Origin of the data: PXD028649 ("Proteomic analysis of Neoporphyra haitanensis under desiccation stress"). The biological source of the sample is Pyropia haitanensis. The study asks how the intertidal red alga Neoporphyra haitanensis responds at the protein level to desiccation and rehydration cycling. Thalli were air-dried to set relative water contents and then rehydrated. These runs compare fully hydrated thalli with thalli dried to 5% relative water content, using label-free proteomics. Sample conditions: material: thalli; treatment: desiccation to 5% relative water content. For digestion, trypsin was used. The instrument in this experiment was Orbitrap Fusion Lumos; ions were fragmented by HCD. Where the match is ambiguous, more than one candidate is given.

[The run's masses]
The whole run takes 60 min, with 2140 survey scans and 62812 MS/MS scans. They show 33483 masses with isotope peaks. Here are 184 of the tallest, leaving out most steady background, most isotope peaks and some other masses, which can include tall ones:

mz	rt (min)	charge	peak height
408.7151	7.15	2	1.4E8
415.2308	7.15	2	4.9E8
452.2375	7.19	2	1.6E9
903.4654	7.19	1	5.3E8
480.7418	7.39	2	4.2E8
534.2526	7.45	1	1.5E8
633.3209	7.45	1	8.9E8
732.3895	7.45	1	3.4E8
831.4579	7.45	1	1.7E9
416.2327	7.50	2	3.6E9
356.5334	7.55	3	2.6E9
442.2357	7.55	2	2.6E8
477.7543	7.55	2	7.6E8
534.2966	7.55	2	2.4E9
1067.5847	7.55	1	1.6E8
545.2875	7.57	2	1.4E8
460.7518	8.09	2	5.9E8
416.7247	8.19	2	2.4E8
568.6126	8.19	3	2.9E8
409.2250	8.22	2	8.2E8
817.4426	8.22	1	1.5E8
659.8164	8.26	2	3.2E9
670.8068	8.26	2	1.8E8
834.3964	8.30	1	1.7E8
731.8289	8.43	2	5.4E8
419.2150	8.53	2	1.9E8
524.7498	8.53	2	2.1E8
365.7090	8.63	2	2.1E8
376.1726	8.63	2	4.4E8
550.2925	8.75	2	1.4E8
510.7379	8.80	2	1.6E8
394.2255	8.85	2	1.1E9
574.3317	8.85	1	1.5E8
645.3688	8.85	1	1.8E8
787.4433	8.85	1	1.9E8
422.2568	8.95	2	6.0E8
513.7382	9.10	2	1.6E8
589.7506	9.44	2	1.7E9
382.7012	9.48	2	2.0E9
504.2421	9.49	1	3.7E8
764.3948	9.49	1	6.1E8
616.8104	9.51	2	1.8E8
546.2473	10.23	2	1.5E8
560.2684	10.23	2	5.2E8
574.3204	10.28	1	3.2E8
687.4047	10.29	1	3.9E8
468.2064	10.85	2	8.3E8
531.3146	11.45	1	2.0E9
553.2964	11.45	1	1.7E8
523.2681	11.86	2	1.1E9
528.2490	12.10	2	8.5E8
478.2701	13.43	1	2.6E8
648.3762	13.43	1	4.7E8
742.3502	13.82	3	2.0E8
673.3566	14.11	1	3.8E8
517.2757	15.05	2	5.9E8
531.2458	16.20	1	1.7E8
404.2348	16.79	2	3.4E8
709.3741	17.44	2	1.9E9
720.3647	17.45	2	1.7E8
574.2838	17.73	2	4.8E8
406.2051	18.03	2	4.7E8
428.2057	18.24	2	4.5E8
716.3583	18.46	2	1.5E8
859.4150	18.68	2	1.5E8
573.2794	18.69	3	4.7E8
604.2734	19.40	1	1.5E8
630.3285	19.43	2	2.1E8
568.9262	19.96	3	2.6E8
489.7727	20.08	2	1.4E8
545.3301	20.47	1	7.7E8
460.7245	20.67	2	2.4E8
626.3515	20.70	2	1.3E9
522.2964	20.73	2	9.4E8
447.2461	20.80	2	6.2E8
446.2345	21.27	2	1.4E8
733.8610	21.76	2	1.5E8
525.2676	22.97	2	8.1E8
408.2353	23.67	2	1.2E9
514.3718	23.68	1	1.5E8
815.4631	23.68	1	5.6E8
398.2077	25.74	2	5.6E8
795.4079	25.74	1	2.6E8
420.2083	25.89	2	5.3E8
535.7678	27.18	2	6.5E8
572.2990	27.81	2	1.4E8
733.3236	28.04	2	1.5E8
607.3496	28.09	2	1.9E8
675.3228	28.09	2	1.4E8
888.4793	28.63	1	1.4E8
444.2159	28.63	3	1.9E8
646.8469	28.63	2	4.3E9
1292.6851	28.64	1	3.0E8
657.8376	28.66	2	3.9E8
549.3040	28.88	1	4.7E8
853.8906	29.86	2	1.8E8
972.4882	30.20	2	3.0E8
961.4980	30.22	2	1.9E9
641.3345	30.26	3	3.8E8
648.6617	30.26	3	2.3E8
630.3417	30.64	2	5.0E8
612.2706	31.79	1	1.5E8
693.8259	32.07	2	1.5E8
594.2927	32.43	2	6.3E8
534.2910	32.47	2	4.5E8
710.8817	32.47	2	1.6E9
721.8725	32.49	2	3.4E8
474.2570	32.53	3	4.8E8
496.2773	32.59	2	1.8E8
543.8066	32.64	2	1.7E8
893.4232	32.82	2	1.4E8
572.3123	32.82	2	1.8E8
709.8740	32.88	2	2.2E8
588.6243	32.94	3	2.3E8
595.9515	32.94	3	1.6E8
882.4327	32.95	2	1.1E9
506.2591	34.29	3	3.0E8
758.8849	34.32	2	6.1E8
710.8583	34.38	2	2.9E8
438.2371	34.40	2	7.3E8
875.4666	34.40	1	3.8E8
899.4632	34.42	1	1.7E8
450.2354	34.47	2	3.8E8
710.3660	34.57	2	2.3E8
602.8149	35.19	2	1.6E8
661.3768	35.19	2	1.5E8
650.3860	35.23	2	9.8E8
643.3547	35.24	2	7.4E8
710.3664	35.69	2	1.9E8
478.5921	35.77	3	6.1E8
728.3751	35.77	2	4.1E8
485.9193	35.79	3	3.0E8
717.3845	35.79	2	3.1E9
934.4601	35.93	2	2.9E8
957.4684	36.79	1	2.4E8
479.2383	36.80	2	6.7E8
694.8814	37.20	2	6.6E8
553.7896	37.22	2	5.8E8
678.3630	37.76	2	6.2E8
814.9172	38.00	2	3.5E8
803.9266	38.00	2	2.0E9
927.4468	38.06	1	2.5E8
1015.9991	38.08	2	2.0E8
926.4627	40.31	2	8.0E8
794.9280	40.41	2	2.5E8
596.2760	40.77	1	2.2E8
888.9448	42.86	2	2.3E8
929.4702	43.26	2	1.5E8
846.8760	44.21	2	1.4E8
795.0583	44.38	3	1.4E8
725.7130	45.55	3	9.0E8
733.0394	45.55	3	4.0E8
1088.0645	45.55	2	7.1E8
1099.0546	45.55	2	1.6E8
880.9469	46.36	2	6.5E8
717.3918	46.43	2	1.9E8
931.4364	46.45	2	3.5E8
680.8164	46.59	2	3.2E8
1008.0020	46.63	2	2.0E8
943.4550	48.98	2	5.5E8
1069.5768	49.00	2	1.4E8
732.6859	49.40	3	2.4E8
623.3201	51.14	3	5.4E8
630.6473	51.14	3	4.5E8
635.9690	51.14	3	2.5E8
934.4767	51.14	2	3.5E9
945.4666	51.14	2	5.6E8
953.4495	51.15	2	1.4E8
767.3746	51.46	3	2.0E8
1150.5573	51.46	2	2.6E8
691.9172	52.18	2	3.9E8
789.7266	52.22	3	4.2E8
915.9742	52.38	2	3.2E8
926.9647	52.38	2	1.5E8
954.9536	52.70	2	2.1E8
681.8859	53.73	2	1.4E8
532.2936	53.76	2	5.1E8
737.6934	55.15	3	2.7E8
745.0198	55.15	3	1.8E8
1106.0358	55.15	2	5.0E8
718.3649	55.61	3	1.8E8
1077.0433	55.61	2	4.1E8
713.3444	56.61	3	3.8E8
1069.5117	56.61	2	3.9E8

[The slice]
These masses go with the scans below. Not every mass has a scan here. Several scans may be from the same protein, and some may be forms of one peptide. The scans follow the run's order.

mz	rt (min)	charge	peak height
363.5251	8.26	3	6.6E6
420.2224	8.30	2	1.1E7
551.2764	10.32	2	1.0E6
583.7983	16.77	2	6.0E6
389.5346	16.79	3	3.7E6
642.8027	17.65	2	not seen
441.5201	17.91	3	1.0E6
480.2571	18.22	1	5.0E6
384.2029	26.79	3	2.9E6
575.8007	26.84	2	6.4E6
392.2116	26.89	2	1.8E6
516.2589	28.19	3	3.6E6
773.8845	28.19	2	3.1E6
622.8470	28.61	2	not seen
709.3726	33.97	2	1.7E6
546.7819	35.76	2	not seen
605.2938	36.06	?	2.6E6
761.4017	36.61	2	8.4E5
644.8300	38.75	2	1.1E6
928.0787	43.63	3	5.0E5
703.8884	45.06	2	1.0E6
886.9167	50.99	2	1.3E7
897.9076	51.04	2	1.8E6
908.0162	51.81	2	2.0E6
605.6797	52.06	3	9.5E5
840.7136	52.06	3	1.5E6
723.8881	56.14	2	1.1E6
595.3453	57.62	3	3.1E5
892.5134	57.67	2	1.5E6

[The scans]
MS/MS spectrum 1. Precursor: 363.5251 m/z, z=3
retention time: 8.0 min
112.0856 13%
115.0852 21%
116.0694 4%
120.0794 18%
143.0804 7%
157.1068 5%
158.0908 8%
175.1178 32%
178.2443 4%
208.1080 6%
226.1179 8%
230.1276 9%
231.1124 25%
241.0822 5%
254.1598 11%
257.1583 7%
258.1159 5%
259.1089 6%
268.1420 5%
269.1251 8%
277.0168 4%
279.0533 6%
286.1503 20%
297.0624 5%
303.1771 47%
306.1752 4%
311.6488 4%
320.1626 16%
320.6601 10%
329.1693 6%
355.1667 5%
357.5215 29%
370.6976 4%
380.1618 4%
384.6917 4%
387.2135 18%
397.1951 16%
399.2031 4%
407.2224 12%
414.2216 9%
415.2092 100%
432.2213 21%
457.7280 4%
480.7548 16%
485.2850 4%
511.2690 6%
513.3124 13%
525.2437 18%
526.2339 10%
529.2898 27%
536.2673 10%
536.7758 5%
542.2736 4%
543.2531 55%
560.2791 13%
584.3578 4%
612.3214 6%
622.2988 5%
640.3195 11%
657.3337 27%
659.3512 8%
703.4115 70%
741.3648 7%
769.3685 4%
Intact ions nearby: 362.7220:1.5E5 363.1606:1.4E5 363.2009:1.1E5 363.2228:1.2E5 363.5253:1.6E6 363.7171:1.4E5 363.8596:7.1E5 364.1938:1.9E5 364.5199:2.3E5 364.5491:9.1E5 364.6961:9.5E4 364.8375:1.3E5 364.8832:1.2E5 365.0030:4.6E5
Peak annotations:
y(1) +R 175.1178
y(2) +Q 303.1771
y(3) +E 432.2213
y(4) +Q 560.2791
y(5)++ +P 329.1693
y(6)++ +R 407.2224
y(7)++ +F 480.7548
b(4) 529.2898
b(7)++ +QEQ 457.7280
y(1)-H2O 157.1068
y(1)-NH3 158.0908
y(2)-NH3 286.1503
y(4)-H2O 542.2736
y(4)-NH3 543.2531
y(5)-H2O++ 320.1626
b(2)-NH3 259.1089
b(3)-H2O 414.2216
b(3)-NH3 415.2092
b(3)-NH3++ 208.1080
b(5)-NH3 640.3195
b(5)-NH3++ 320.6601
b(6)-NH3 769.3685
b(6)-H2O++ 384.6917
precursor-H2O+++ 357.5215
PQ internal 226.1179
RP internal 254.1598
Imm-R-NH3 112.0856
Imm-F 120.0794
Candidate: QFRPQEQR
Probability: 0.99
Other possibilities: none found
From: Phycobilisome rod-core linker polypeptide cpcG (cpcG, Q1XDC2, Pyropia yezoensis)

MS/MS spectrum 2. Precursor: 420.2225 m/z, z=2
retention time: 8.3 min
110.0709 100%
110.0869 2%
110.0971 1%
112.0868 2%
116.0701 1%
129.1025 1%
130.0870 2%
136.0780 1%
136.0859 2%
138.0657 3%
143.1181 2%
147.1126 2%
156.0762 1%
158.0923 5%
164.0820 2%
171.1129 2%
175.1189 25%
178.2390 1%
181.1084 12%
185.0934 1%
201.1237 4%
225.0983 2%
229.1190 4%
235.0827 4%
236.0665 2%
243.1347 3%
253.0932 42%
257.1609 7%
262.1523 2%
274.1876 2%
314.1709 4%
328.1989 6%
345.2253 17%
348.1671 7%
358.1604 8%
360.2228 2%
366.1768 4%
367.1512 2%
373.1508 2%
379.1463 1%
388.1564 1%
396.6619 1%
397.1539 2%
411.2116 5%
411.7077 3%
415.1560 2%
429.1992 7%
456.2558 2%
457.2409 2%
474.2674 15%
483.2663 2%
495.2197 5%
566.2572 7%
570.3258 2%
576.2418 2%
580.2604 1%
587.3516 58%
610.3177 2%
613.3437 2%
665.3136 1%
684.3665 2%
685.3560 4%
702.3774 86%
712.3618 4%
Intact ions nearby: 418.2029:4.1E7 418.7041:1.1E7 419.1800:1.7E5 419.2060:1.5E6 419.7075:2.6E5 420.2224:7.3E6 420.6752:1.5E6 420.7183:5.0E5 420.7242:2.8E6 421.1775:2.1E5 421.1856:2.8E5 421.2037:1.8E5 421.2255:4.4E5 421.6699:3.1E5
Peak annotations:
y(1) +R 175.1189
y(2) +V 274.1876
y(3) +A 345.2253
y(4) +E 474.2674
y(5) +I 587.3516
y(6) +D 702.3774
b(2) +HD 253.0932
b(3) +I 366.1768
b(4) +E 495.2197
b(5) +A 566.2572
y(1)-NH3 158.0923
y(2)-NH3 257.1609
y(3)-NH3 328.1989
y(4)-H2O 456.2558
y(4)-NH3 457.2409
y(5)-NH3 570.3258
y(6)-H2O 684.3665
y(6)-NH3 685.3560
b(2)-H2O 235.0827
b(3)-H2O 348.1671
a(2) 225.0983
precursor-NH3++ 411.7077
AV-CO internal 143.1181
AV internal 171.1129
DI-CO internal 201.1237
DI internal 229.1190
IE internal 243.1347
IEA internal 314.1709
DIE internal 358.1604
DIEA internal 429.1992
Imm-H 110.0709
Imm-R-NH3 112.0868
Candidate: HDIEAVR
Probability: 0.99
Other possibilities: none found
From: Uncharacterized protein (I4F81_003334, A0ACC3BRW8, Pyropia yezoensis)

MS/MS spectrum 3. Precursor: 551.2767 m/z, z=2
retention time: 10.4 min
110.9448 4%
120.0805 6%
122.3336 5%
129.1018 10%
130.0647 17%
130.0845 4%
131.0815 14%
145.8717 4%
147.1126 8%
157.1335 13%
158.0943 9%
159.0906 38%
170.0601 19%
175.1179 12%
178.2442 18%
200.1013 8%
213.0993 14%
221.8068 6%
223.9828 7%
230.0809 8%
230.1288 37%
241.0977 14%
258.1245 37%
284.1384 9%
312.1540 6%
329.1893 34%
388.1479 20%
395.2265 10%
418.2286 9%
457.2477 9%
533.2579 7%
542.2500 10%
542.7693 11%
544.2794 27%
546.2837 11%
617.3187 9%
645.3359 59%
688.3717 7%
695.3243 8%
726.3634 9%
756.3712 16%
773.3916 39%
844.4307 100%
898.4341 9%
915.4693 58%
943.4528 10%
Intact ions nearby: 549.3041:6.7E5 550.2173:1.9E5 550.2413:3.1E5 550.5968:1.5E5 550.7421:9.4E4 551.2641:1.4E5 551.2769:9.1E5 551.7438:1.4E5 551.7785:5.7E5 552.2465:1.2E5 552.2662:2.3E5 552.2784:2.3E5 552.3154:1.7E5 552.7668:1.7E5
Peak annotations:
y(1) +R 175.1179
y(3) +PG 329.1893
y(4) +Q 457.2477
y(5) +S 544.2794
y(6) +T 645.3359
y(7) +Q 773.3916
y(8) +A 844.4307
y(9) +A 915.4693
b(2) +WA 258.1245
y(1)-NH3 158.0943
y(7)-NH3 756.3712
y(9)-NH3 898.4341
a(2) 230.1288
precursor-NH3++ 542.7693
AQ internal 200.1013
Imm-W 159.0906
Candidate: WAAQTSQPGR
Probability: 0.99
Other possibilities: none found
From: Uncharacterized protein (I4F81_003334, A0ACC3BRW8, Pyropia yezoensis)

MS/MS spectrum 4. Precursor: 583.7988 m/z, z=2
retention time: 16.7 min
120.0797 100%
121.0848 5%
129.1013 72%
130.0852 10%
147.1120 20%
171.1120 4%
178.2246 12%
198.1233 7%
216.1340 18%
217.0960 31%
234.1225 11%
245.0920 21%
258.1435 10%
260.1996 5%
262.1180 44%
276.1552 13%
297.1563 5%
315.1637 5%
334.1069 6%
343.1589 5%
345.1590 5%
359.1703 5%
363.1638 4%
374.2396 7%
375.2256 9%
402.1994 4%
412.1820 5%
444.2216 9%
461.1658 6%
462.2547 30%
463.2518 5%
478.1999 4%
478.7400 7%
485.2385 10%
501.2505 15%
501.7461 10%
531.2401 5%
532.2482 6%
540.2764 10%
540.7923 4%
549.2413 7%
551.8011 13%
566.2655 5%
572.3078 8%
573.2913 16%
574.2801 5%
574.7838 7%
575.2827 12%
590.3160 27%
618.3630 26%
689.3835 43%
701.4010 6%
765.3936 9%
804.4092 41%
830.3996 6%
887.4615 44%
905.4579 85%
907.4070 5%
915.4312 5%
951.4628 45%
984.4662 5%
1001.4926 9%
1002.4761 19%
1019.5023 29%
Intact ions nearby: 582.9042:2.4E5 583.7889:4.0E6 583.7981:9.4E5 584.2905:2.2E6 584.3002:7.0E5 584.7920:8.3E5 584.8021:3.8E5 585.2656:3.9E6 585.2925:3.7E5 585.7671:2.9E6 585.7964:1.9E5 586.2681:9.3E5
Peak annotations:
y(1) +K 147.1120
y(2) +L 260.1996
y(3) +N 374.2396
y(5) +PF 618.3630
y(6) +M[Oxidation] 765.3936
y(8) +GE 951.4628
y(9)++ +K 540.2764
b(2) +SK 216.1340
b(4) +GE 402.1994
b(5) +M[Oxidation] 549.2413
b(8) +PFN 907.4070
y(1)-H2O 129.1013
y(1)-NH3 130.0852
y(6)-CH4SO 701.4010
y(8)-CH4SO 887.4615
b(2)-H2O 198.1233
b(5)-CH4SO 485.2385
b(9)-H2O 1002.4761
b(9)-H2O++ 501.7461
precursor-CH4SO++ 551.8011
precursor-H2O++ 574.7838
precursor-NH3++ 575.2827
GEM[Oxidation] internal 334.1069
PFN internal 359.1703
Imm-F 120.0797
Imm-F M+1 121.0848
Candidate: SKGEM[Oxidation]PFNLK
Probability: 0.99
Other possibilities: none found
From: Phycobilisome rod-core linker polypeptide cpcG (cpcG, Q1XDC2, Pyropia yezoensis)
Likely also present: FNTDVQSVEK, charge 2, m/z 583.79; its peaks: b(2) 262.1180, y(2) 276.1552, y(3) 375.2256, y(4) 462.2547, y(5) 590.3160, y(6) 689.3835, y(7) 804.4092, y(8) 905.4579, y(9) 1019.5023

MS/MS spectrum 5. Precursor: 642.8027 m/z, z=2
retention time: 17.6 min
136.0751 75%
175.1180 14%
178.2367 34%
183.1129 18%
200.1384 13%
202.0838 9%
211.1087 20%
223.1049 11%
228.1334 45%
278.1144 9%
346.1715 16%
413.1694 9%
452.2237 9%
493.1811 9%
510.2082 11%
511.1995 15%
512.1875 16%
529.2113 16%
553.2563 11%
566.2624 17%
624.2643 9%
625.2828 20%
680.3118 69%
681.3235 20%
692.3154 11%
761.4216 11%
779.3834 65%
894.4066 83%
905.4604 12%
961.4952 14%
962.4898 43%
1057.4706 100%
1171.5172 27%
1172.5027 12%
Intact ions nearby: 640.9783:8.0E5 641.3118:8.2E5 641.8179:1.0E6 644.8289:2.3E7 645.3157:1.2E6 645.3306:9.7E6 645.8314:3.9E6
Peak annotations:
y(1) +R 175.1180
y(3) +NY 452.2237
y(4) +N 566.2624
y(5) +N 680.3118
y(6) +V 779.3834
y(7) +D 894.4066
y(8) +Y 1057.4706
y(9) +N 1171.5172
b(2) +LN 228.1334
b(2)-NH3 211.1087
a(2) 200.1384
NY internal 278.1144
Imm-Y 136.0751
Candidate: LNYDVNNNYR
Probability: 0.99
Other possibilities: none found
From: Phycobilisome rod-core linker polypeptide cpcG (cpcG, Q1XDC2, Pyropia yezoensis)

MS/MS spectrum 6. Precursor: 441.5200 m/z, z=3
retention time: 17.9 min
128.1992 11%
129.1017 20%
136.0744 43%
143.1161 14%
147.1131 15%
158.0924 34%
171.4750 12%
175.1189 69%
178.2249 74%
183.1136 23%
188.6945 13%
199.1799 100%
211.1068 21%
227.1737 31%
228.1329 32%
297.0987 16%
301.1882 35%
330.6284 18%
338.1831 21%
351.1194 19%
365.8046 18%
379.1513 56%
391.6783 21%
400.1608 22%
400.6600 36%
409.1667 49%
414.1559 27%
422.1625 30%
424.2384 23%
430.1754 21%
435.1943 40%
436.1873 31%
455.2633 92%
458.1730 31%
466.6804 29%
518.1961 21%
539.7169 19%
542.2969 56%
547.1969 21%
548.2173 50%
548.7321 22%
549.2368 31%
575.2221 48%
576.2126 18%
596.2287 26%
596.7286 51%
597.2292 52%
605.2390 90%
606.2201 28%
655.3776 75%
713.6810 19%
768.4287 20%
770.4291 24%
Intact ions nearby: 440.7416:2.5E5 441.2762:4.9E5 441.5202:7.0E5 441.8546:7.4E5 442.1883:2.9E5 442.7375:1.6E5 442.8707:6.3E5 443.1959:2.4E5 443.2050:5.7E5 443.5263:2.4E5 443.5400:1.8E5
Peak annotations:
y(1) +R 175.1189
y(2) +Y 338.1831
y(7)++ 466.6804
y(8)++ +Y 548.2173
y(9)++ +N 605.2390
b(2) +LN 228.1329
y(1)-NH3 158.0924
y(3)-NH3 435.1943
y(4)-NH3 549.2368
y(7)-NH3++ 458.1730
y(9)-H2O++ 596.2287
y(9)-NH3++ 596.7286
b(2)-NH3 211.1068
Imm-Y 136.0744
y(9)-NH3++ M+1 597.2292
Candidate: LNYDVNNNYR and a calcium ion in place of two protons (+37.947 Da), position not fixed by the fragments
Probability: 0.90
Other possibilities: none found
From: Phycobilisome rod-core linker polypeptide cpcG (cpcG, Q1XDC2, Pyropia yezoensis)

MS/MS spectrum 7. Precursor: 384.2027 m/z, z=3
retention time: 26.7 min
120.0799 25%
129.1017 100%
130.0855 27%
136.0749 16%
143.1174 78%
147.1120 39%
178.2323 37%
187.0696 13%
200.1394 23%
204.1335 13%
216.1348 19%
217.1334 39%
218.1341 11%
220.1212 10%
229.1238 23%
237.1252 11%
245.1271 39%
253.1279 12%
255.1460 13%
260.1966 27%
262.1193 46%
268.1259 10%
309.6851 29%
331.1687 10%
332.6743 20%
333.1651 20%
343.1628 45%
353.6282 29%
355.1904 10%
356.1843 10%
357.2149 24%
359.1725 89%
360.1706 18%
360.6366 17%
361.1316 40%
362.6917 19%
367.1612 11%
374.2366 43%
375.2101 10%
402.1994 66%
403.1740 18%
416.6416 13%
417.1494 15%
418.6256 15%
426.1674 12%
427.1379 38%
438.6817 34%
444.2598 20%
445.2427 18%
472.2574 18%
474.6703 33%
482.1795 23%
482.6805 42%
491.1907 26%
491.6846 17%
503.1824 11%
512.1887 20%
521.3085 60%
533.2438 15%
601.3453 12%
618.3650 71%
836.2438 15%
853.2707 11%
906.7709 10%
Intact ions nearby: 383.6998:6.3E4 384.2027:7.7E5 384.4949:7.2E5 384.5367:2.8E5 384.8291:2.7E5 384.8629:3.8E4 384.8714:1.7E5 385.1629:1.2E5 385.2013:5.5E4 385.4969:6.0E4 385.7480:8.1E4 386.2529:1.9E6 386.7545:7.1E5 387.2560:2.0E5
Relative to scan 4, the neutral mass is about 16.00 Da lighter. The peaks in common include scan 4's b(2), b(4), y(1), y(2), y(3) and y(5). Shifted by that mass: scan 4's b(5) to 533.2438.
Peak annotations:
y(1) +K 147.1120
y(2) +L 260.1966
y(3) +N 374.2366
y(4) +F 521.3085
y(5) +P 618.3650
y(5)++ 309.6851
y(6)++ +M 375.2101
y(9)+++ +KGE 355.1904
b(2) +SK 216.1348
b(4) +GE 402.1994
b(5) +M 533.2438
y(1)-H2O 129.1017
y(1)-NH3 130.0855
y(3)-NH3 357.2149
y(5)-NH3 601.3453
b(3)-H2O 255.1460
PFN internal 359.1725
PFNL internal 472.2574
Imm-F 120.0799
Candidate: SKGEMPFNLK
Probability: 0.99
Other possibilities: none found
From: Phycobilisome rod-core linker polypeptide cpcG (cpcG, Q1XDC2, Pyropia yezoensis)

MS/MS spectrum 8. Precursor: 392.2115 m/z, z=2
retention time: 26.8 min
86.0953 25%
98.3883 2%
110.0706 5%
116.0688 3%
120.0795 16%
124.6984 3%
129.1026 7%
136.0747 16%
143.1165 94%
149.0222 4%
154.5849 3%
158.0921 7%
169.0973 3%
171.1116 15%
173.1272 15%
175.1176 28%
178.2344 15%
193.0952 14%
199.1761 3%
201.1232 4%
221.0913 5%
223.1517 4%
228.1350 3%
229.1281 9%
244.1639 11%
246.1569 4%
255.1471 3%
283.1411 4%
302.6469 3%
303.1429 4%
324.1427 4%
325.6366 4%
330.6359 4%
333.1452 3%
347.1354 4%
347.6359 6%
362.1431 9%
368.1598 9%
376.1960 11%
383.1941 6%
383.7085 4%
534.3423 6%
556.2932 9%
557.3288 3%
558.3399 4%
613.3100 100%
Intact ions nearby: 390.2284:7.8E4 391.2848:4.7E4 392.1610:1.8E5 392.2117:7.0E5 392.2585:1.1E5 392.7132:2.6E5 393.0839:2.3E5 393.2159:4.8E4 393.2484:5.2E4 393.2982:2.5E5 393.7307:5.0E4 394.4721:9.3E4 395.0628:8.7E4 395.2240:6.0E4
Peak annotations:
y(1) +R 175.1176
y(2) +A 246.1569
y(4) +YF 556.2932
y(5) +G 613.3100
b(2) +GL 171.1116
b(3) +G 228.1350
y(1)-NH3 158.0921
y(2)-NH3 229.1281
y(3)-NH3 376.1960
a(2) 143.1165
GY internal 221.0913
GYF internal 368.1598
Imm-L/I 86.0953
Imm-F 120.0795
Imm-Y 136.0747
Candidate: GLGYFAR
Probability: 0.65
Other possibilities: none found
From: ATP synthase subunit a, chloroplastic (atpI, Q1XDP0, Pyropia yezoensis), if the peptide is right

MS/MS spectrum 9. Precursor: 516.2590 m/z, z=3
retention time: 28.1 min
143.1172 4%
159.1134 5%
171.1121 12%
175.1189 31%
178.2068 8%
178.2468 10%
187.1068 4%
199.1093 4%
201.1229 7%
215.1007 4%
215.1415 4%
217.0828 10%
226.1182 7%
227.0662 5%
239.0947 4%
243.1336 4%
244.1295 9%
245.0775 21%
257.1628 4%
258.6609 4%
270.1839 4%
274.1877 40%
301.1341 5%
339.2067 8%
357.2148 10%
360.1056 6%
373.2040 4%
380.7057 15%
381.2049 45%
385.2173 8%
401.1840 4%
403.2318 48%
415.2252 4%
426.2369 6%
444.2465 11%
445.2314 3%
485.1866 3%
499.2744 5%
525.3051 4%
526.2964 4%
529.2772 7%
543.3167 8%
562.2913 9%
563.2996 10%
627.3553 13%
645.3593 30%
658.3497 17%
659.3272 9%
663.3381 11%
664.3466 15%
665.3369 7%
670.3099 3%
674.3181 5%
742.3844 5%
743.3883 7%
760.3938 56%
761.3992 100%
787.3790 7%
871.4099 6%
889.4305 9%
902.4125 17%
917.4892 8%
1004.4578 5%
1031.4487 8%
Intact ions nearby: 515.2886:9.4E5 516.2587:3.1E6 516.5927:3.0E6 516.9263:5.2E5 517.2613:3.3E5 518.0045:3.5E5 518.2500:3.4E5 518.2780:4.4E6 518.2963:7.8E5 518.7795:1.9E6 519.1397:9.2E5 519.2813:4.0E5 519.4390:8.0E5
Peak annotations:
y(1) +R 175.1189
y(2) +V 274.1877
y(3) +E 403.2318
y(4)++ +L 258.6609
y(5) +E 645.3593
y(6) +D 760.3938
y(7) +E 889.4305
y(8) +D 1004.4578
b(2) +DK 244.1295
b(3) +L 357.2148
b(4) +S 444.2465
b(5) +V 543.3167
b(6) +D 658.3497
b(7) +E 787.3790
b(8) +D 902.4125
b(9) +E 1031.4487
y(2)-NH3 257.1628
y(3)-H2O 385.2173
y(5)-H2O 627.3553
y(6)-H2O 742.3844
y(7)-H2O 871.4099
b(2)-H2O 226.1182
b(3)-H2O 339.2067
b(4)-H2O 426.2369
b(5)-H2O 525.3051
b(5)-NH3 526.2964
SV-CO internal 159.1134
SV internal 187.1068
LS internal 201.1229
EL-CO internal 215.1415
DE-CO internal 217.0828
DE-H2O internal 227.0662
EL internal 243.1336
DE internal 245.0775
DED internal 360.1056
Candidate: DKLSVDEDELEVR
Probability: 0.99
Other possibilities: none found
From: Uncharacterized protein (I4F81_003334, A0ACC3BRW8, Pyropia yezoensis)

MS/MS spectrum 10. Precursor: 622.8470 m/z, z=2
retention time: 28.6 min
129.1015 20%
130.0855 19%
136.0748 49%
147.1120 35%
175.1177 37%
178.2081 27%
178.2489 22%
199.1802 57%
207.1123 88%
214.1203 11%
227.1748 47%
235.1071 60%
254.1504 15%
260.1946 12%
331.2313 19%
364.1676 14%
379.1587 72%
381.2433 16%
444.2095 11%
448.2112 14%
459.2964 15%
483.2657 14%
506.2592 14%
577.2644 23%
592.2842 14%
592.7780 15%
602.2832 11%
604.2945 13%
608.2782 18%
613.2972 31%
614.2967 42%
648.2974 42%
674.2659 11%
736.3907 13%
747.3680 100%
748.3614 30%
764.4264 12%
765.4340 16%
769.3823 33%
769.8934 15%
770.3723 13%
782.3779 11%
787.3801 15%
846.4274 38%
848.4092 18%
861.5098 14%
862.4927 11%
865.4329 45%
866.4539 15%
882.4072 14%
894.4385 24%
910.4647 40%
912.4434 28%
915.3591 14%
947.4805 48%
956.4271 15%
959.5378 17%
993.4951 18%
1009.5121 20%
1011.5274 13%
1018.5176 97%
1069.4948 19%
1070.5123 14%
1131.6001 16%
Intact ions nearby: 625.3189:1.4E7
Peak annotations:
y(1) +R 175.1177
y(4) +SAD 448.2112
y(5) +E 577.2644
y(6) +A 648.2974
y(7) +V 747.3680
y(8) +V 846.4274
y(9) +T 947.4805
y(10) +A 1018.5176
y(11) +L 1131.6001
b(2) +IL 227.1748
b(4)-H2O 381.2433
a(2) 199.1802
Candidate: ILATVVAESADR
Probability: 0.99
Other possibilities: none found
From: Uncharacterized protein (I4F81_010619, A0ACC3CD76, Pyropia yezoensis)

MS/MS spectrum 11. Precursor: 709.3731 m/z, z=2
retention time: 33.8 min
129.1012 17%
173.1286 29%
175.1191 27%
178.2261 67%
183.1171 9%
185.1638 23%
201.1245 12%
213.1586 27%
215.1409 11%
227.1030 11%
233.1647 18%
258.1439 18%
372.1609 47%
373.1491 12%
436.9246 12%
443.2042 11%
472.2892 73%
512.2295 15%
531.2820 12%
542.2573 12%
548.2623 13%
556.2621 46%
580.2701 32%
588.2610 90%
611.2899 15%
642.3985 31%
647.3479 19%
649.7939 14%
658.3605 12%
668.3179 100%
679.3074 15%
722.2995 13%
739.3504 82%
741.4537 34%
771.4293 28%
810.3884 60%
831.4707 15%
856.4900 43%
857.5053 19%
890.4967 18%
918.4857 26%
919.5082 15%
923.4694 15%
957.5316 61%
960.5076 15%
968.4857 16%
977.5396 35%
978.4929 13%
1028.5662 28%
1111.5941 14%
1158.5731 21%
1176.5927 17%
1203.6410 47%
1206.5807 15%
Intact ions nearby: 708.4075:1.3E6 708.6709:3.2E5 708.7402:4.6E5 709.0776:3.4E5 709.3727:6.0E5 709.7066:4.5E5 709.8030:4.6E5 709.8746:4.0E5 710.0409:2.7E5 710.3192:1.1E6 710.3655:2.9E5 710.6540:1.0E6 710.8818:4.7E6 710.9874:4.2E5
Peak annotations:
y(1) +R 175.1191
y(4) +PLS 472.2892
y(6) +AV 642.3985
y(7) +V 741.4537
y(8) +D 856.4900
y(9) +T 957.5316
y(10) +A 1028.5662
y(11)-NH3 1158.5731
b(3)-H2O 372.1609
b(4)-H2O 443.2042
a(2) 215.1409
Candidate: ELM[Oxidation]ATDVAVPLSR
Probability: 0.99
Other possibilities: none found
From: Uncharacterized protein (I4F81_003334, A0ACC3BRW8, Pyropia yezoensis)

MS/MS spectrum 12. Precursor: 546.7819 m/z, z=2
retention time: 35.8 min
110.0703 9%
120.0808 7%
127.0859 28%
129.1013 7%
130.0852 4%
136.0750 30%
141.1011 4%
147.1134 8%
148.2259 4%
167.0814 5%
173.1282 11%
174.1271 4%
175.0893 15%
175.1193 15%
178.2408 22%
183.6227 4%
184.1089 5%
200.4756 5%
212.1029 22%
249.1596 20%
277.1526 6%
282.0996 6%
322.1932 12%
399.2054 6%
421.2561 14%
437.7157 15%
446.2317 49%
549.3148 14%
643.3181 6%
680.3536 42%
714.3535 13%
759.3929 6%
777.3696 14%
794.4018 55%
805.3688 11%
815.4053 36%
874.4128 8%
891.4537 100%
Peak annotations:
y(1) +R 175.1193
y(2) +F 322.1932
y(5) +SAY 643.3181
y(6) +A 714.3535
y(7) +T 815.4053
b(2) +YL 277.1526
y(7)-H2O++ 399.2054
a(2) 249.1596
Imm-F 120.0808
Imm-Y 136.0750
Candidate: YLTASAYFR with an M+1 precursor
Probability: 0.99
Other possibilities: none found
From: Tubulin beta chain (TUBB1, Q84TG9, Pyropia yezoensis)

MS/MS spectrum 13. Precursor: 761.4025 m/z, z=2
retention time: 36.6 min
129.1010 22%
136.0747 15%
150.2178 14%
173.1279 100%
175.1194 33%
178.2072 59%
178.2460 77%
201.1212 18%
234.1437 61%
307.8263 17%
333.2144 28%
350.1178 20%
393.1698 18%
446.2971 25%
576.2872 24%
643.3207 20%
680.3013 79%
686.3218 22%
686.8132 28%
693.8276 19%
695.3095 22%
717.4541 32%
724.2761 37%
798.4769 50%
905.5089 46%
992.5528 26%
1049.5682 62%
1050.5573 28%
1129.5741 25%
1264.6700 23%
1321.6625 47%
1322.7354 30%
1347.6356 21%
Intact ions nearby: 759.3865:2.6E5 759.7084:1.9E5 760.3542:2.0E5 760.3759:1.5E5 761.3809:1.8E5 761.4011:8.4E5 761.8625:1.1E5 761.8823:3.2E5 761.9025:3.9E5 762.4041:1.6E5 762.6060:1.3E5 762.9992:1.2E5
Peak annotations:
y(2) +SK 234.1437
y(3) +V 333.2144
y(4) +L 446.2971
y(7) +GTL 717.4541
y(9) +GM 905.5089
y(10) +S 992.5528
y(11) +G 1049.5682
y(14) +GGT 1264.6700
y(15) +G 1321.6625
b(2) +SL 201.1212
y(1)-H2O 129.1010
a(2) 173.1279
Candidate: SLGGGTGSGMGTLLVSK
Probability: 0.99
Other possibilities: none found
From: Tubulin beta chain (TUBB1, Q84TG9, Pyropia yezoensis)

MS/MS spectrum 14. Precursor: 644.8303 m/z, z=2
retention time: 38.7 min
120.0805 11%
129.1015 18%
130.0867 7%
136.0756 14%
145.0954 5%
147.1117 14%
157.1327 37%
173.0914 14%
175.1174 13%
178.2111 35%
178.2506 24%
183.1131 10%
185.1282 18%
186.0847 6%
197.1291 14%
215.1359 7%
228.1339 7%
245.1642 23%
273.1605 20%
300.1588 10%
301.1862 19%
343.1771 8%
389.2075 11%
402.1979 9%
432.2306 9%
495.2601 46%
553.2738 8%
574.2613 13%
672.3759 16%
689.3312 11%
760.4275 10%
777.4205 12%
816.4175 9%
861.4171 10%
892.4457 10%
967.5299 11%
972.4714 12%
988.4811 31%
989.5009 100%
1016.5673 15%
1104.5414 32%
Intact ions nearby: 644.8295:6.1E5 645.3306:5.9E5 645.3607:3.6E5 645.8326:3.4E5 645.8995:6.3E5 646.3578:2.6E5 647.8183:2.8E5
Peak annotations: no assignments
Candidate: none found

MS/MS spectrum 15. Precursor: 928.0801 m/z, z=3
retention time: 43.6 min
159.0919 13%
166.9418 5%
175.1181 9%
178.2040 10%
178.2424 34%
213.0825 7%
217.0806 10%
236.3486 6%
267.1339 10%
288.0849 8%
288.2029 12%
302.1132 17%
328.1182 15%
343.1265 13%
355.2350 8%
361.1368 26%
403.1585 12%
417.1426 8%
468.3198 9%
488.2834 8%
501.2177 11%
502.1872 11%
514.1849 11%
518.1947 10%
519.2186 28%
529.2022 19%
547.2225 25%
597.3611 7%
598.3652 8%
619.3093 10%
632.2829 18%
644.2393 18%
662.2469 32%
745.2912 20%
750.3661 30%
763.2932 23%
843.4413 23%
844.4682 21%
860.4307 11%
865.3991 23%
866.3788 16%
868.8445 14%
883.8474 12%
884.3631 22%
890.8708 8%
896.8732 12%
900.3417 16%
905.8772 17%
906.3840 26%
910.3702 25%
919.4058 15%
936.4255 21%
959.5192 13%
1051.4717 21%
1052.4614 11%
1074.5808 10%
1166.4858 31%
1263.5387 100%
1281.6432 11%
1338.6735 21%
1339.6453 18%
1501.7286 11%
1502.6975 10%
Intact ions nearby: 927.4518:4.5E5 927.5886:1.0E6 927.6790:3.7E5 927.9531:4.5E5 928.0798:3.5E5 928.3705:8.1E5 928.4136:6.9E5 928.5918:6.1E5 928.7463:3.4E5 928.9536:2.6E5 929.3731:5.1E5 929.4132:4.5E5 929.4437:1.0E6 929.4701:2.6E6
Peak annotations:
y(1) +R 175.1181
y(2) +L 288.2029
y(4) +AE 488.2834
y(6) +MM 750.3661
y(7) +D 865.3991
y(8) +A 936.4255
y(9) +D 1051.4717
y(10) +D 1166.4858
y(11) +P 1263.5387
y(11)++ 632.2829
b(8) 959.5192
b(16)++ 866.3788
y(8)-NH3 919.4058
b(7)-NH3 843.4413
DGD internal 288.0849
Candidate: VKQEFVEVDGDDSAPDDADMMAELR
Probability: 0.90
Other possibilities: none found
From: Uncharacterized protein (I4F81_012721, A0ACC3CIZ1, Pyropia yezoensis)

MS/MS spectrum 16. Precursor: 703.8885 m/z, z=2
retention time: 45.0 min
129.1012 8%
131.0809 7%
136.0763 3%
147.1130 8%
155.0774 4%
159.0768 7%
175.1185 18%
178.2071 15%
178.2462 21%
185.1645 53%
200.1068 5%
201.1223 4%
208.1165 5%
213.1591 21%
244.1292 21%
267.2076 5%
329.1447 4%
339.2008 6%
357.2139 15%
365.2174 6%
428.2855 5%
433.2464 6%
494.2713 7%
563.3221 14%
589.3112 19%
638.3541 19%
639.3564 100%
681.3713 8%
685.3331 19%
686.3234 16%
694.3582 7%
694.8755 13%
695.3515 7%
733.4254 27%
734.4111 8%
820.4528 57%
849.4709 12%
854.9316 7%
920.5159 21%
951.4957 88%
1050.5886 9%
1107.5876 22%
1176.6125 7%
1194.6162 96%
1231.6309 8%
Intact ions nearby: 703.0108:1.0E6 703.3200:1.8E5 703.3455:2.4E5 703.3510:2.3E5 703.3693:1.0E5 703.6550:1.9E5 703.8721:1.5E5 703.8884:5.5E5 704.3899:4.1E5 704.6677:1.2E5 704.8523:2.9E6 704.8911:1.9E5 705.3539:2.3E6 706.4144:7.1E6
Peak annotations:
y(1) +R 175.1185
y(5) 563.3221
y(7) +GI 733.4254
y(8) +S 820.4528
y(9) +M 951.4957
y(11) +GV 1107.5876
y(12) +S 1194.6162
b(2) +LV 213.1591
b(4) +SG 357.2139
y(12)-H2O 1176.6125
b(4)-H2O 339.2008
a(2) 185.1645
precursor-H2O++ 694.8755
SL internal 201.1223
VSG internal 244.1292
Candidate: LVSGVMSGITSSLR
Probability: 0.99
Other possibilities: none found
From: Tubulin beta chain (TUBB1, Q84TG9, Pyropia yezoensis)

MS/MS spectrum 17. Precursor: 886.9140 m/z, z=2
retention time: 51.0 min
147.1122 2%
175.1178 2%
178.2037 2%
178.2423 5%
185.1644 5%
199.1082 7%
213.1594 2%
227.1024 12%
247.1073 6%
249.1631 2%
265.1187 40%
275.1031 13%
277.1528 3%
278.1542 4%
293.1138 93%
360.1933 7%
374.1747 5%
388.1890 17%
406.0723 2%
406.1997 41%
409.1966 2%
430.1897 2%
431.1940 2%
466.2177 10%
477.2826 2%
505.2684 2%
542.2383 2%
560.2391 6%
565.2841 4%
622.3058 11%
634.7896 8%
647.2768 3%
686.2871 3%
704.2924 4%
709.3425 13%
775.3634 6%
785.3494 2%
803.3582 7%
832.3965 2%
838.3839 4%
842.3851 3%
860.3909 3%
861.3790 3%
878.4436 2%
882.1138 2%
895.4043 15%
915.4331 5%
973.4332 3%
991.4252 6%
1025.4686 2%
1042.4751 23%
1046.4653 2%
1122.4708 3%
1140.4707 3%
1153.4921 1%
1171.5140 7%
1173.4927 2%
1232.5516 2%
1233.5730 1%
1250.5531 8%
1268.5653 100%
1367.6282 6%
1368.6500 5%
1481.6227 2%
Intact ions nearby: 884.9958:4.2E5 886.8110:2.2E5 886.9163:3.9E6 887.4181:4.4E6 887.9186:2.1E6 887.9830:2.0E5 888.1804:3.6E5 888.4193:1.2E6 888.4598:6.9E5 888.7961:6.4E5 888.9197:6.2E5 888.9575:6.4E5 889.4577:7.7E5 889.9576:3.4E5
Peak annotations:
y(1) +K 147.1122
y(2) +M 278.1542
y(3) +M 409.1966
y(4) +G 466.2177
y(5) +V 565.2841
y(6) +G 622.3058
y(7) +S 709.3425
y(8) +E 838.3839
y(9) +G 895.4043
y(10) +F 1042.4751
y(11) +E 1171.5140
y(12) +P 1268.5653
y(12)++ 634.7896
y(13) +V 1367.6282
b(2) +EY 293.1138
b(3) +L 406.1997
b(4) +V 505.2684
b(7) +PEF 878.4436
y(11)-H2O 1153.4921
y(12)-H2O 1250.5531
b(2)-H2O 275.1031
b(3)-H2O 388.1890
a(2) 265.1187
LV-CO internal 185.1644
PE-CO internal 199.1082
LV internal 213.1594
PE internal 227.1024
PEF internal 374.1747
PEFG internal 431.1940
PEFGE internal 560.2391
Candidate: EYLVPEFGESGVGMMK
Probability: 0.99
Other possibilities: none found
From: Uncharacterized protein (I4F81_003334, A0ACC3BRW8, Pyropia yezoensis)

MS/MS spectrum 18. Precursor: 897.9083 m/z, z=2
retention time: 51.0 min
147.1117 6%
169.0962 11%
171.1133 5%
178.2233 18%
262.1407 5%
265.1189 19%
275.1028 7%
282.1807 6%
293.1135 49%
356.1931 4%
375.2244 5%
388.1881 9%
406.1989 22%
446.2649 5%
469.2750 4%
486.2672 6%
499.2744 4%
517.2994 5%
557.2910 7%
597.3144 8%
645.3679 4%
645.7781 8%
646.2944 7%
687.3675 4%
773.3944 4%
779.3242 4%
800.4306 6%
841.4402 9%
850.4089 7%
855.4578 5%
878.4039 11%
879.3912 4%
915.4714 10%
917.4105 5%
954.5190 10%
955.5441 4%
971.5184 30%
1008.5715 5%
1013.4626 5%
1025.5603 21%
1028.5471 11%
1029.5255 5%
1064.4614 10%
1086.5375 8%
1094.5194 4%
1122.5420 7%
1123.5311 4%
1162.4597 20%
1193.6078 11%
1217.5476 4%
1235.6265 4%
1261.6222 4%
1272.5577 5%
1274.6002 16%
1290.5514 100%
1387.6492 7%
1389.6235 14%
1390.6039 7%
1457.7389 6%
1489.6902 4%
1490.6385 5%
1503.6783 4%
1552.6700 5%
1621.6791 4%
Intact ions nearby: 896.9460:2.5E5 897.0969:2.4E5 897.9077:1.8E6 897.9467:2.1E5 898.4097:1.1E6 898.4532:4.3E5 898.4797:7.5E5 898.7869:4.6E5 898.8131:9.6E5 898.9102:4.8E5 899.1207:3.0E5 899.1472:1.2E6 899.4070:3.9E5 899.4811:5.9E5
Peak annotations:
y(1) +K 147.1117
y(10) 1064.4614
y(12) +PE 1290.5514
y(12)++ 645.7781
y(13) +V 1389.6235
b(2) +EY 293.1135
b(3) +L 406.1989
y(12)-H2O 1272.5577
b(2)-H2O 275.1028
b(3)-H2O 388.1881
a(2) 265.1189
Candidate: EYLVPEFGESGVGMMK, carrying a sodium ion in place of a proton (+21.982 Da) at an undetermined site
Probability: 0.40
Other possibilities: none found
From: Uncharacterized protein (I4F81_003334, A0ACC3BRW8, Pyropia yezoensis), if the peptide is right

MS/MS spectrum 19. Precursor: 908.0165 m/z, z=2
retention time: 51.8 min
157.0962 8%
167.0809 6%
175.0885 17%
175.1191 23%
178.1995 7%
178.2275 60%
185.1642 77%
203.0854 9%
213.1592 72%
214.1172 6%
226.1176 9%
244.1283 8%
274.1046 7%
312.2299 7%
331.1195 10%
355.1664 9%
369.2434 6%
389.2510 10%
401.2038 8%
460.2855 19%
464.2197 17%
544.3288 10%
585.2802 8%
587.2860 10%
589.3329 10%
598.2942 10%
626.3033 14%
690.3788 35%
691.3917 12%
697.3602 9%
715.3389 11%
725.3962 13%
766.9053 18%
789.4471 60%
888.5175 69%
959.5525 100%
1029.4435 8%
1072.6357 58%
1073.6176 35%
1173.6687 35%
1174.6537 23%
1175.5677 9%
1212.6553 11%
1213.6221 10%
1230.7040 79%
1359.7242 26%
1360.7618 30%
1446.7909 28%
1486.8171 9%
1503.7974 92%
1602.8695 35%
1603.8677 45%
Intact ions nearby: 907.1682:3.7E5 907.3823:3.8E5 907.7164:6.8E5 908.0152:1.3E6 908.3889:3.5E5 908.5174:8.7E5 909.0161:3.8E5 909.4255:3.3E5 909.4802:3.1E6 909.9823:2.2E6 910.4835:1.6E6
Peak annotations:
y(1) +R 175.1191
y(3) +TL 389.2510
y(4) +A 460.2855
y(5) +E 589.3329
y(6) +T 690.3788
y(7) +V 789.4471
y(8) +V 888.5175
y(9) +A 959.5525
y(10) +L 1072.6357
y(11) +T 1173.6687
y(12) +G 1230.7040
y(13) +E 1359.7242
y(14) +S 1446.7909
y(15) +G 1503.7974
y(16) +V 1602.8695
b(2) +VI 213.1592
b(3) +V 312.2299
b(4) +G 369.2434
b(8)-H2O 725.3962
a(2) 185.1642
VG internal 157.0962
VGS-H2O internal 226.1176
VGS internal 244.1283
GSE internal 274.1046
EGTL internal 401.2038
y(16) M+1 1603.8677
Candidate: VIVGSEGTLAVVTEATLR
Probability: 0.99
Other possibilities: none found
From: Uncharacterized protein (I4F81_003334, A0ACC3BRW8, Pyropia yezoensis)

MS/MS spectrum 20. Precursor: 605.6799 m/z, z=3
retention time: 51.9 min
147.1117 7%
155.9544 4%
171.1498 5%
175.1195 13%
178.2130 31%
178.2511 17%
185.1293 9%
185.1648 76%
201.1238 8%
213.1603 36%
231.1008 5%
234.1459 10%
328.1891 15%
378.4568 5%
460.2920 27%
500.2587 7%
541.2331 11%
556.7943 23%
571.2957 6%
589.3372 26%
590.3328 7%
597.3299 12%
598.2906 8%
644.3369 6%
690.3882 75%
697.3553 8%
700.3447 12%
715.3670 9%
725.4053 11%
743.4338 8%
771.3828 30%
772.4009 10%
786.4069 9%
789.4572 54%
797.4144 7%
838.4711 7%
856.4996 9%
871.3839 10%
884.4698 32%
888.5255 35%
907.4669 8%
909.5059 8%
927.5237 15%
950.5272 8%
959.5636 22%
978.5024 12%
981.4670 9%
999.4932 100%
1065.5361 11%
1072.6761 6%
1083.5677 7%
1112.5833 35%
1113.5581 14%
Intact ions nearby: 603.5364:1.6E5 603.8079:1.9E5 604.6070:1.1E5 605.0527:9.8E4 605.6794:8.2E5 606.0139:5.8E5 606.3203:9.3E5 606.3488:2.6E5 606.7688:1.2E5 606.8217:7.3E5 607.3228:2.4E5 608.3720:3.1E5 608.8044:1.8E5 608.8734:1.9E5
Same neutral mass as scan 19, at another charge and at about the same time. Shared peaks include that scan's b(2), y(1), y(4), y(5), y(6), y(7), y(8) and y(9).
Peak annotations:
y(1) +R 175.1195
y(4) +ATL 460.2920
y(5) +E 589.3372
y(6) +T 690.3882
y(7) +V 789.4572
y(8) +V 888.5255
y(9) +A 959.5636
b(2) +VI 213.1603
b(9) 856.4996
b(10) +A 927.5237
b(9)-H2O 838.4711
b(10)-H2O 909.5059
a(2) 185.1648
LA internal 185.1293
VT internal 201.1238
TE internal 231.1008
Candidate: VIVGSEGTLAVVTEATLR
Probability: 0.90
Other possibilities: none found
From: Uncharacterized protein (I4F81_003334, A0ACC3BRW8, Pyropia yezoensis)

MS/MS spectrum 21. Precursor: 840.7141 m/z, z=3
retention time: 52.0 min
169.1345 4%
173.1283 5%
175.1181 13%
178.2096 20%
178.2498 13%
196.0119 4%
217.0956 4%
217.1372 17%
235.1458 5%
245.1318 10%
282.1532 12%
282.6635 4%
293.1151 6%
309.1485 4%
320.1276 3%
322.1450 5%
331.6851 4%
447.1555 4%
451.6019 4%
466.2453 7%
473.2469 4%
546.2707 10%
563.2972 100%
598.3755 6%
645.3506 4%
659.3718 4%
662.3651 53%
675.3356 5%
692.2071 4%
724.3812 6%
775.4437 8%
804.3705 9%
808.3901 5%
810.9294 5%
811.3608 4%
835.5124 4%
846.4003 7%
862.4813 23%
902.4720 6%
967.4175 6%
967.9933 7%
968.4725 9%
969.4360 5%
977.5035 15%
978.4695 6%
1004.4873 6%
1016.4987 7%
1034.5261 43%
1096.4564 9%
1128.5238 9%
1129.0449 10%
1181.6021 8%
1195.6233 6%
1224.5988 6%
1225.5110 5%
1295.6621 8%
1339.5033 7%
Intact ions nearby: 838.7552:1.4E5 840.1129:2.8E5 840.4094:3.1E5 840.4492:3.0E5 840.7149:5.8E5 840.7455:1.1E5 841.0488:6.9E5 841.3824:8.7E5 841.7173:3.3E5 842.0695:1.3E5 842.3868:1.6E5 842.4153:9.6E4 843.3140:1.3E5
Peak annotations:
y(1) +R 175.1181
y(3) +YQ 466.2453
y(4) +P 563.2972
y(4)++ 282.1532
y(5) +V 662.3651
y(5)++ 331.6851
y(6) +I 775.4437
y(7) +S 862.4813
y(8) +D 977.5035
y(9) +G 1034.5261
y(10) +F 1181.6021
y(11) +N 1295.6621
b(2) +ML 245.1318
b(4) +LD 473.2469
b(8) 967.4175
b(9) +E 1096.4564
b(10) +E 1225.5110
y(4)-NH3 546.2707
y(5)-NH3 645.3506
y(9)-H2O 1016.4987
a(2) 217.1372
EY internal 293.1151
FGD internal 320.1276
Candidate: MLLDSDEYEENFGDSIVPYQR
Probability: 0.99
Other possibilities: none found
From: Phycobilisome rod-core linker polypeptide cpcG (cpcG, Q1XDC2, Pyropia yezoensis)

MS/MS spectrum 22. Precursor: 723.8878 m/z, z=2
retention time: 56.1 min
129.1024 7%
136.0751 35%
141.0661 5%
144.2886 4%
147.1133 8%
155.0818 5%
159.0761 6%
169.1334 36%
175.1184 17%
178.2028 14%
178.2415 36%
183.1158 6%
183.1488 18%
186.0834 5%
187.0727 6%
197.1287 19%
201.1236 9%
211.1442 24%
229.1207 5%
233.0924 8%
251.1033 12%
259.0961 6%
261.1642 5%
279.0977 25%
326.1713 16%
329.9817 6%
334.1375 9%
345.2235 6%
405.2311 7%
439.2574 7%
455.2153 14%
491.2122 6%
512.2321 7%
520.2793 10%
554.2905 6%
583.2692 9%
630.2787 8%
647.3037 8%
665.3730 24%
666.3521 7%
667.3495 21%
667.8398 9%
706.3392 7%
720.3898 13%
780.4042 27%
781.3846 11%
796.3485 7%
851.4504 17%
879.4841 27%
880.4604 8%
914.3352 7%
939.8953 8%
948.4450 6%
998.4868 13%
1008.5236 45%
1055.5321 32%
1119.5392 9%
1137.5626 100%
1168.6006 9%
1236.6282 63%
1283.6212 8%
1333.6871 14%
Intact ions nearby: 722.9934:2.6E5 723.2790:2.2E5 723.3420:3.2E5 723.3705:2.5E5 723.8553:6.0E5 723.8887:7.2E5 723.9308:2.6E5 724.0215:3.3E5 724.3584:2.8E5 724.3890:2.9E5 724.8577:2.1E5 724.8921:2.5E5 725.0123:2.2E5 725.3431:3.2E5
Peak annotations:
y(1) +R 175.1184
y(3) +VM 405.2311
y(5) +FL 665.3730
y(6) +D 780.4042
y(7) +V 879.4841
y(8) +E 1008.5236
y(9) +E 1137.5626
y(10) +V 1236.6282
y(11) +P 1333.6871
y(11)++ 667.3495
b(2) +LP 211.1442
b(4) +VE 439.2574
y(9)-H2O 1119.5392
a(2) 183.1488
PV-CO internal 169.1334
PV internal 197.1287
VE-CO internal 201.1236
VE internal 229.1207
PVE internal 326.1713
PVEE internal 455.2153
EVDF internal 491.2122
Candidate: LPVEEVDFLVMR
Probability: 0.99
Other possibilities: none found
From: Uncharacterized protein (I4F81_010459, A0ACC3CCR1, Pyropia yezoensis)

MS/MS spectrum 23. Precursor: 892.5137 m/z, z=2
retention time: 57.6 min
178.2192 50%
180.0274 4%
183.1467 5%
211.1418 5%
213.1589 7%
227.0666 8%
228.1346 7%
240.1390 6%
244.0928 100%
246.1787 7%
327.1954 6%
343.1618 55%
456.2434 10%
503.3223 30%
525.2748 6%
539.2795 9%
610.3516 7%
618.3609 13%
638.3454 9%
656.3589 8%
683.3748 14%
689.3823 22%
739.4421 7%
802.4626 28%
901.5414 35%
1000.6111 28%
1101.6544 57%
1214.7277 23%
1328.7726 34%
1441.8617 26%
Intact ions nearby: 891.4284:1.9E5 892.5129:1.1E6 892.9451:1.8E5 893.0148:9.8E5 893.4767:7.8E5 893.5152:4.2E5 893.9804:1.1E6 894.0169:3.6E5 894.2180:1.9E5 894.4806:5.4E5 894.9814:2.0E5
Peak annotations:
y(2) +VK 246.1787
y(5) +GTV 503.3223
y(7) +AD 689.3823
y(8) +L 802.4626
y(9) +V 901.5414
y(10) +V 1000.6111
y(11) +T 1101.6544
y(12) +L 1214.7277
y(13) +N 1328.7726
y(14) +L 1441.8617
b(2) +DQ 244.0928
b(3) +V 343.1618
b(4) +L 456.2434
b(6) +NL 683.3748
b(2)-NH3 227.0666
VL internal 213.1589
QV internal 228.1346
Candidate: DQVLNLTVVLADGTVVK
Probability: 0.99
Other possibilities: none found
From: Uncharacterized protein (I4F81_003334, A0ACC3BRW8, Pyropia yezoensis)

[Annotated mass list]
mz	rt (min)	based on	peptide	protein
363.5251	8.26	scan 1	QFRPQEQR	cpcG
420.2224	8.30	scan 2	HDIEAVR	Uncharacterized protein (A0ACC3BRW8)
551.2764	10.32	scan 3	WAAQTSQPGR	Uncharacterized protein (A0ACC3BRW8)
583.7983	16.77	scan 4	SKGEM[Oxidation]PFNLK	cpcG
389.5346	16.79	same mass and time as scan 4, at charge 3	SKGEM[Oxidation]PFNLK	cpcG
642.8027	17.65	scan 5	LNYDVNNNYR	cpcG
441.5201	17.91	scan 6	LNYDVNNNYR plus a calcium ion in place of two protons (+37.947 Da), site not determined	cpcG
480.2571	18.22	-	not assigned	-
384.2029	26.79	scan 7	SKGEMPFNLK	cpcG
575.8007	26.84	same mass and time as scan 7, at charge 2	SKGEMPFNLK	cpcG
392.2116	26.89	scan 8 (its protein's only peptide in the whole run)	GLGYFAR (uncertain)	atpI, if the peptide is right (rests on one peptide)
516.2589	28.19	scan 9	DKLSVDEDELEVR	Uncharacterized protein (A0ACC3BRW8)
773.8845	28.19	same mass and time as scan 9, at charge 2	DKLSVDEDELEVR	Uncharacterized protein (A0ACC3BRW8)
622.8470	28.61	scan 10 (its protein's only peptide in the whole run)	ILATVVAESADR	Uncharacterized protein (A0ACC3CD76) (rests on one peptide)
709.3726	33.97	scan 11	ELM[Oxidation]ATDVAVPLSR	Uncharacterized protein (A0ACC3BRW8)
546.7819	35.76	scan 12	YLTASAYFR with an M+1 precursor	TUBB1
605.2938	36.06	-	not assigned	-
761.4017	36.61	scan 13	SLGGGTGSGMGTLLVSK	TUBB1
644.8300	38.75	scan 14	not assigned	-
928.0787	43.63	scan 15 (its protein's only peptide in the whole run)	VKQEFVEVDGDDSAPDDADMMAELR	Uncharacterized protein (A0ACC3CIZ1) (rests on one peptide)
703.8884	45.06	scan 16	LVSGVMSGITSSLR	TUBB1
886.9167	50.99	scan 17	EYLVPEFGESGVGMMK	Uncharacterized protein (A0ACC3BRW8)
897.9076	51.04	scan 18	EYLVPEFGESGVGMMK, carrying a sodium ion in place of a proton (+21.982 Da) at an undetermined site (only a guess)	Uncharacterized protein (A0ACC3BRW8), if the peptide is right
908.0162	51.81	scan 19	VIVGSEGTLAVVTEATLR	Uncharacterized protein (A0ACC3BRW8)
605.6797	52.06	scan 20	VIVGSEGTLAVVTEATLR	Uncharacterized protein (A0ACC3BRW8)
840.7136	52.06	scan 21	MLLDSDEYEENFGDSIVPYQR	cpcG
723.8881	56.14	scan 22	LPVEEVDFLVMR	Uncharacterized protein (A0ACC3CCR1)
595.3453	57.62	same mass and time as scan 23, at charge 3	DQVLNLTVVLADGTVVK	Uncharacterized protein (A0ACC3BRW8)
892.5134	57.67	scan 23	DQVLNLTVVLADGTVVK	Uncharacterized protein (A0ACC3BRW8)

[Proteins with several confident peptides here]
- Scans 1, 4, 5, 6, 7 and 21: 4 peptides of Phycobilisome rod-core linker polypeptide cpcG (cpcG, Q1XDC2, Pyropia yezoensis). These scans cover residues 96-105, 143-163, 171-180 and 205-212 of its 232 residues.
- Scans 2, 3, 9, 11, 17, 19, 20 and 23: 7 peptides of Uncharacterized protein (I4F81_003334, A0ACC3BRW8, Pyropia yezoensis). These scans cover residues 632-644, 776-792, 809-826, 902-908, 939-961 and 1038-1053 of its 1098 residues. Scan 18 may belong here too.
- Scans 12, 13 and 16: 3 peptides of Tubulin beta chain (TUBB1, Q84TG9, Pyropia yezoensis). These scans cover residues 138-154, 228-241 and 310-318 of its 458 residues.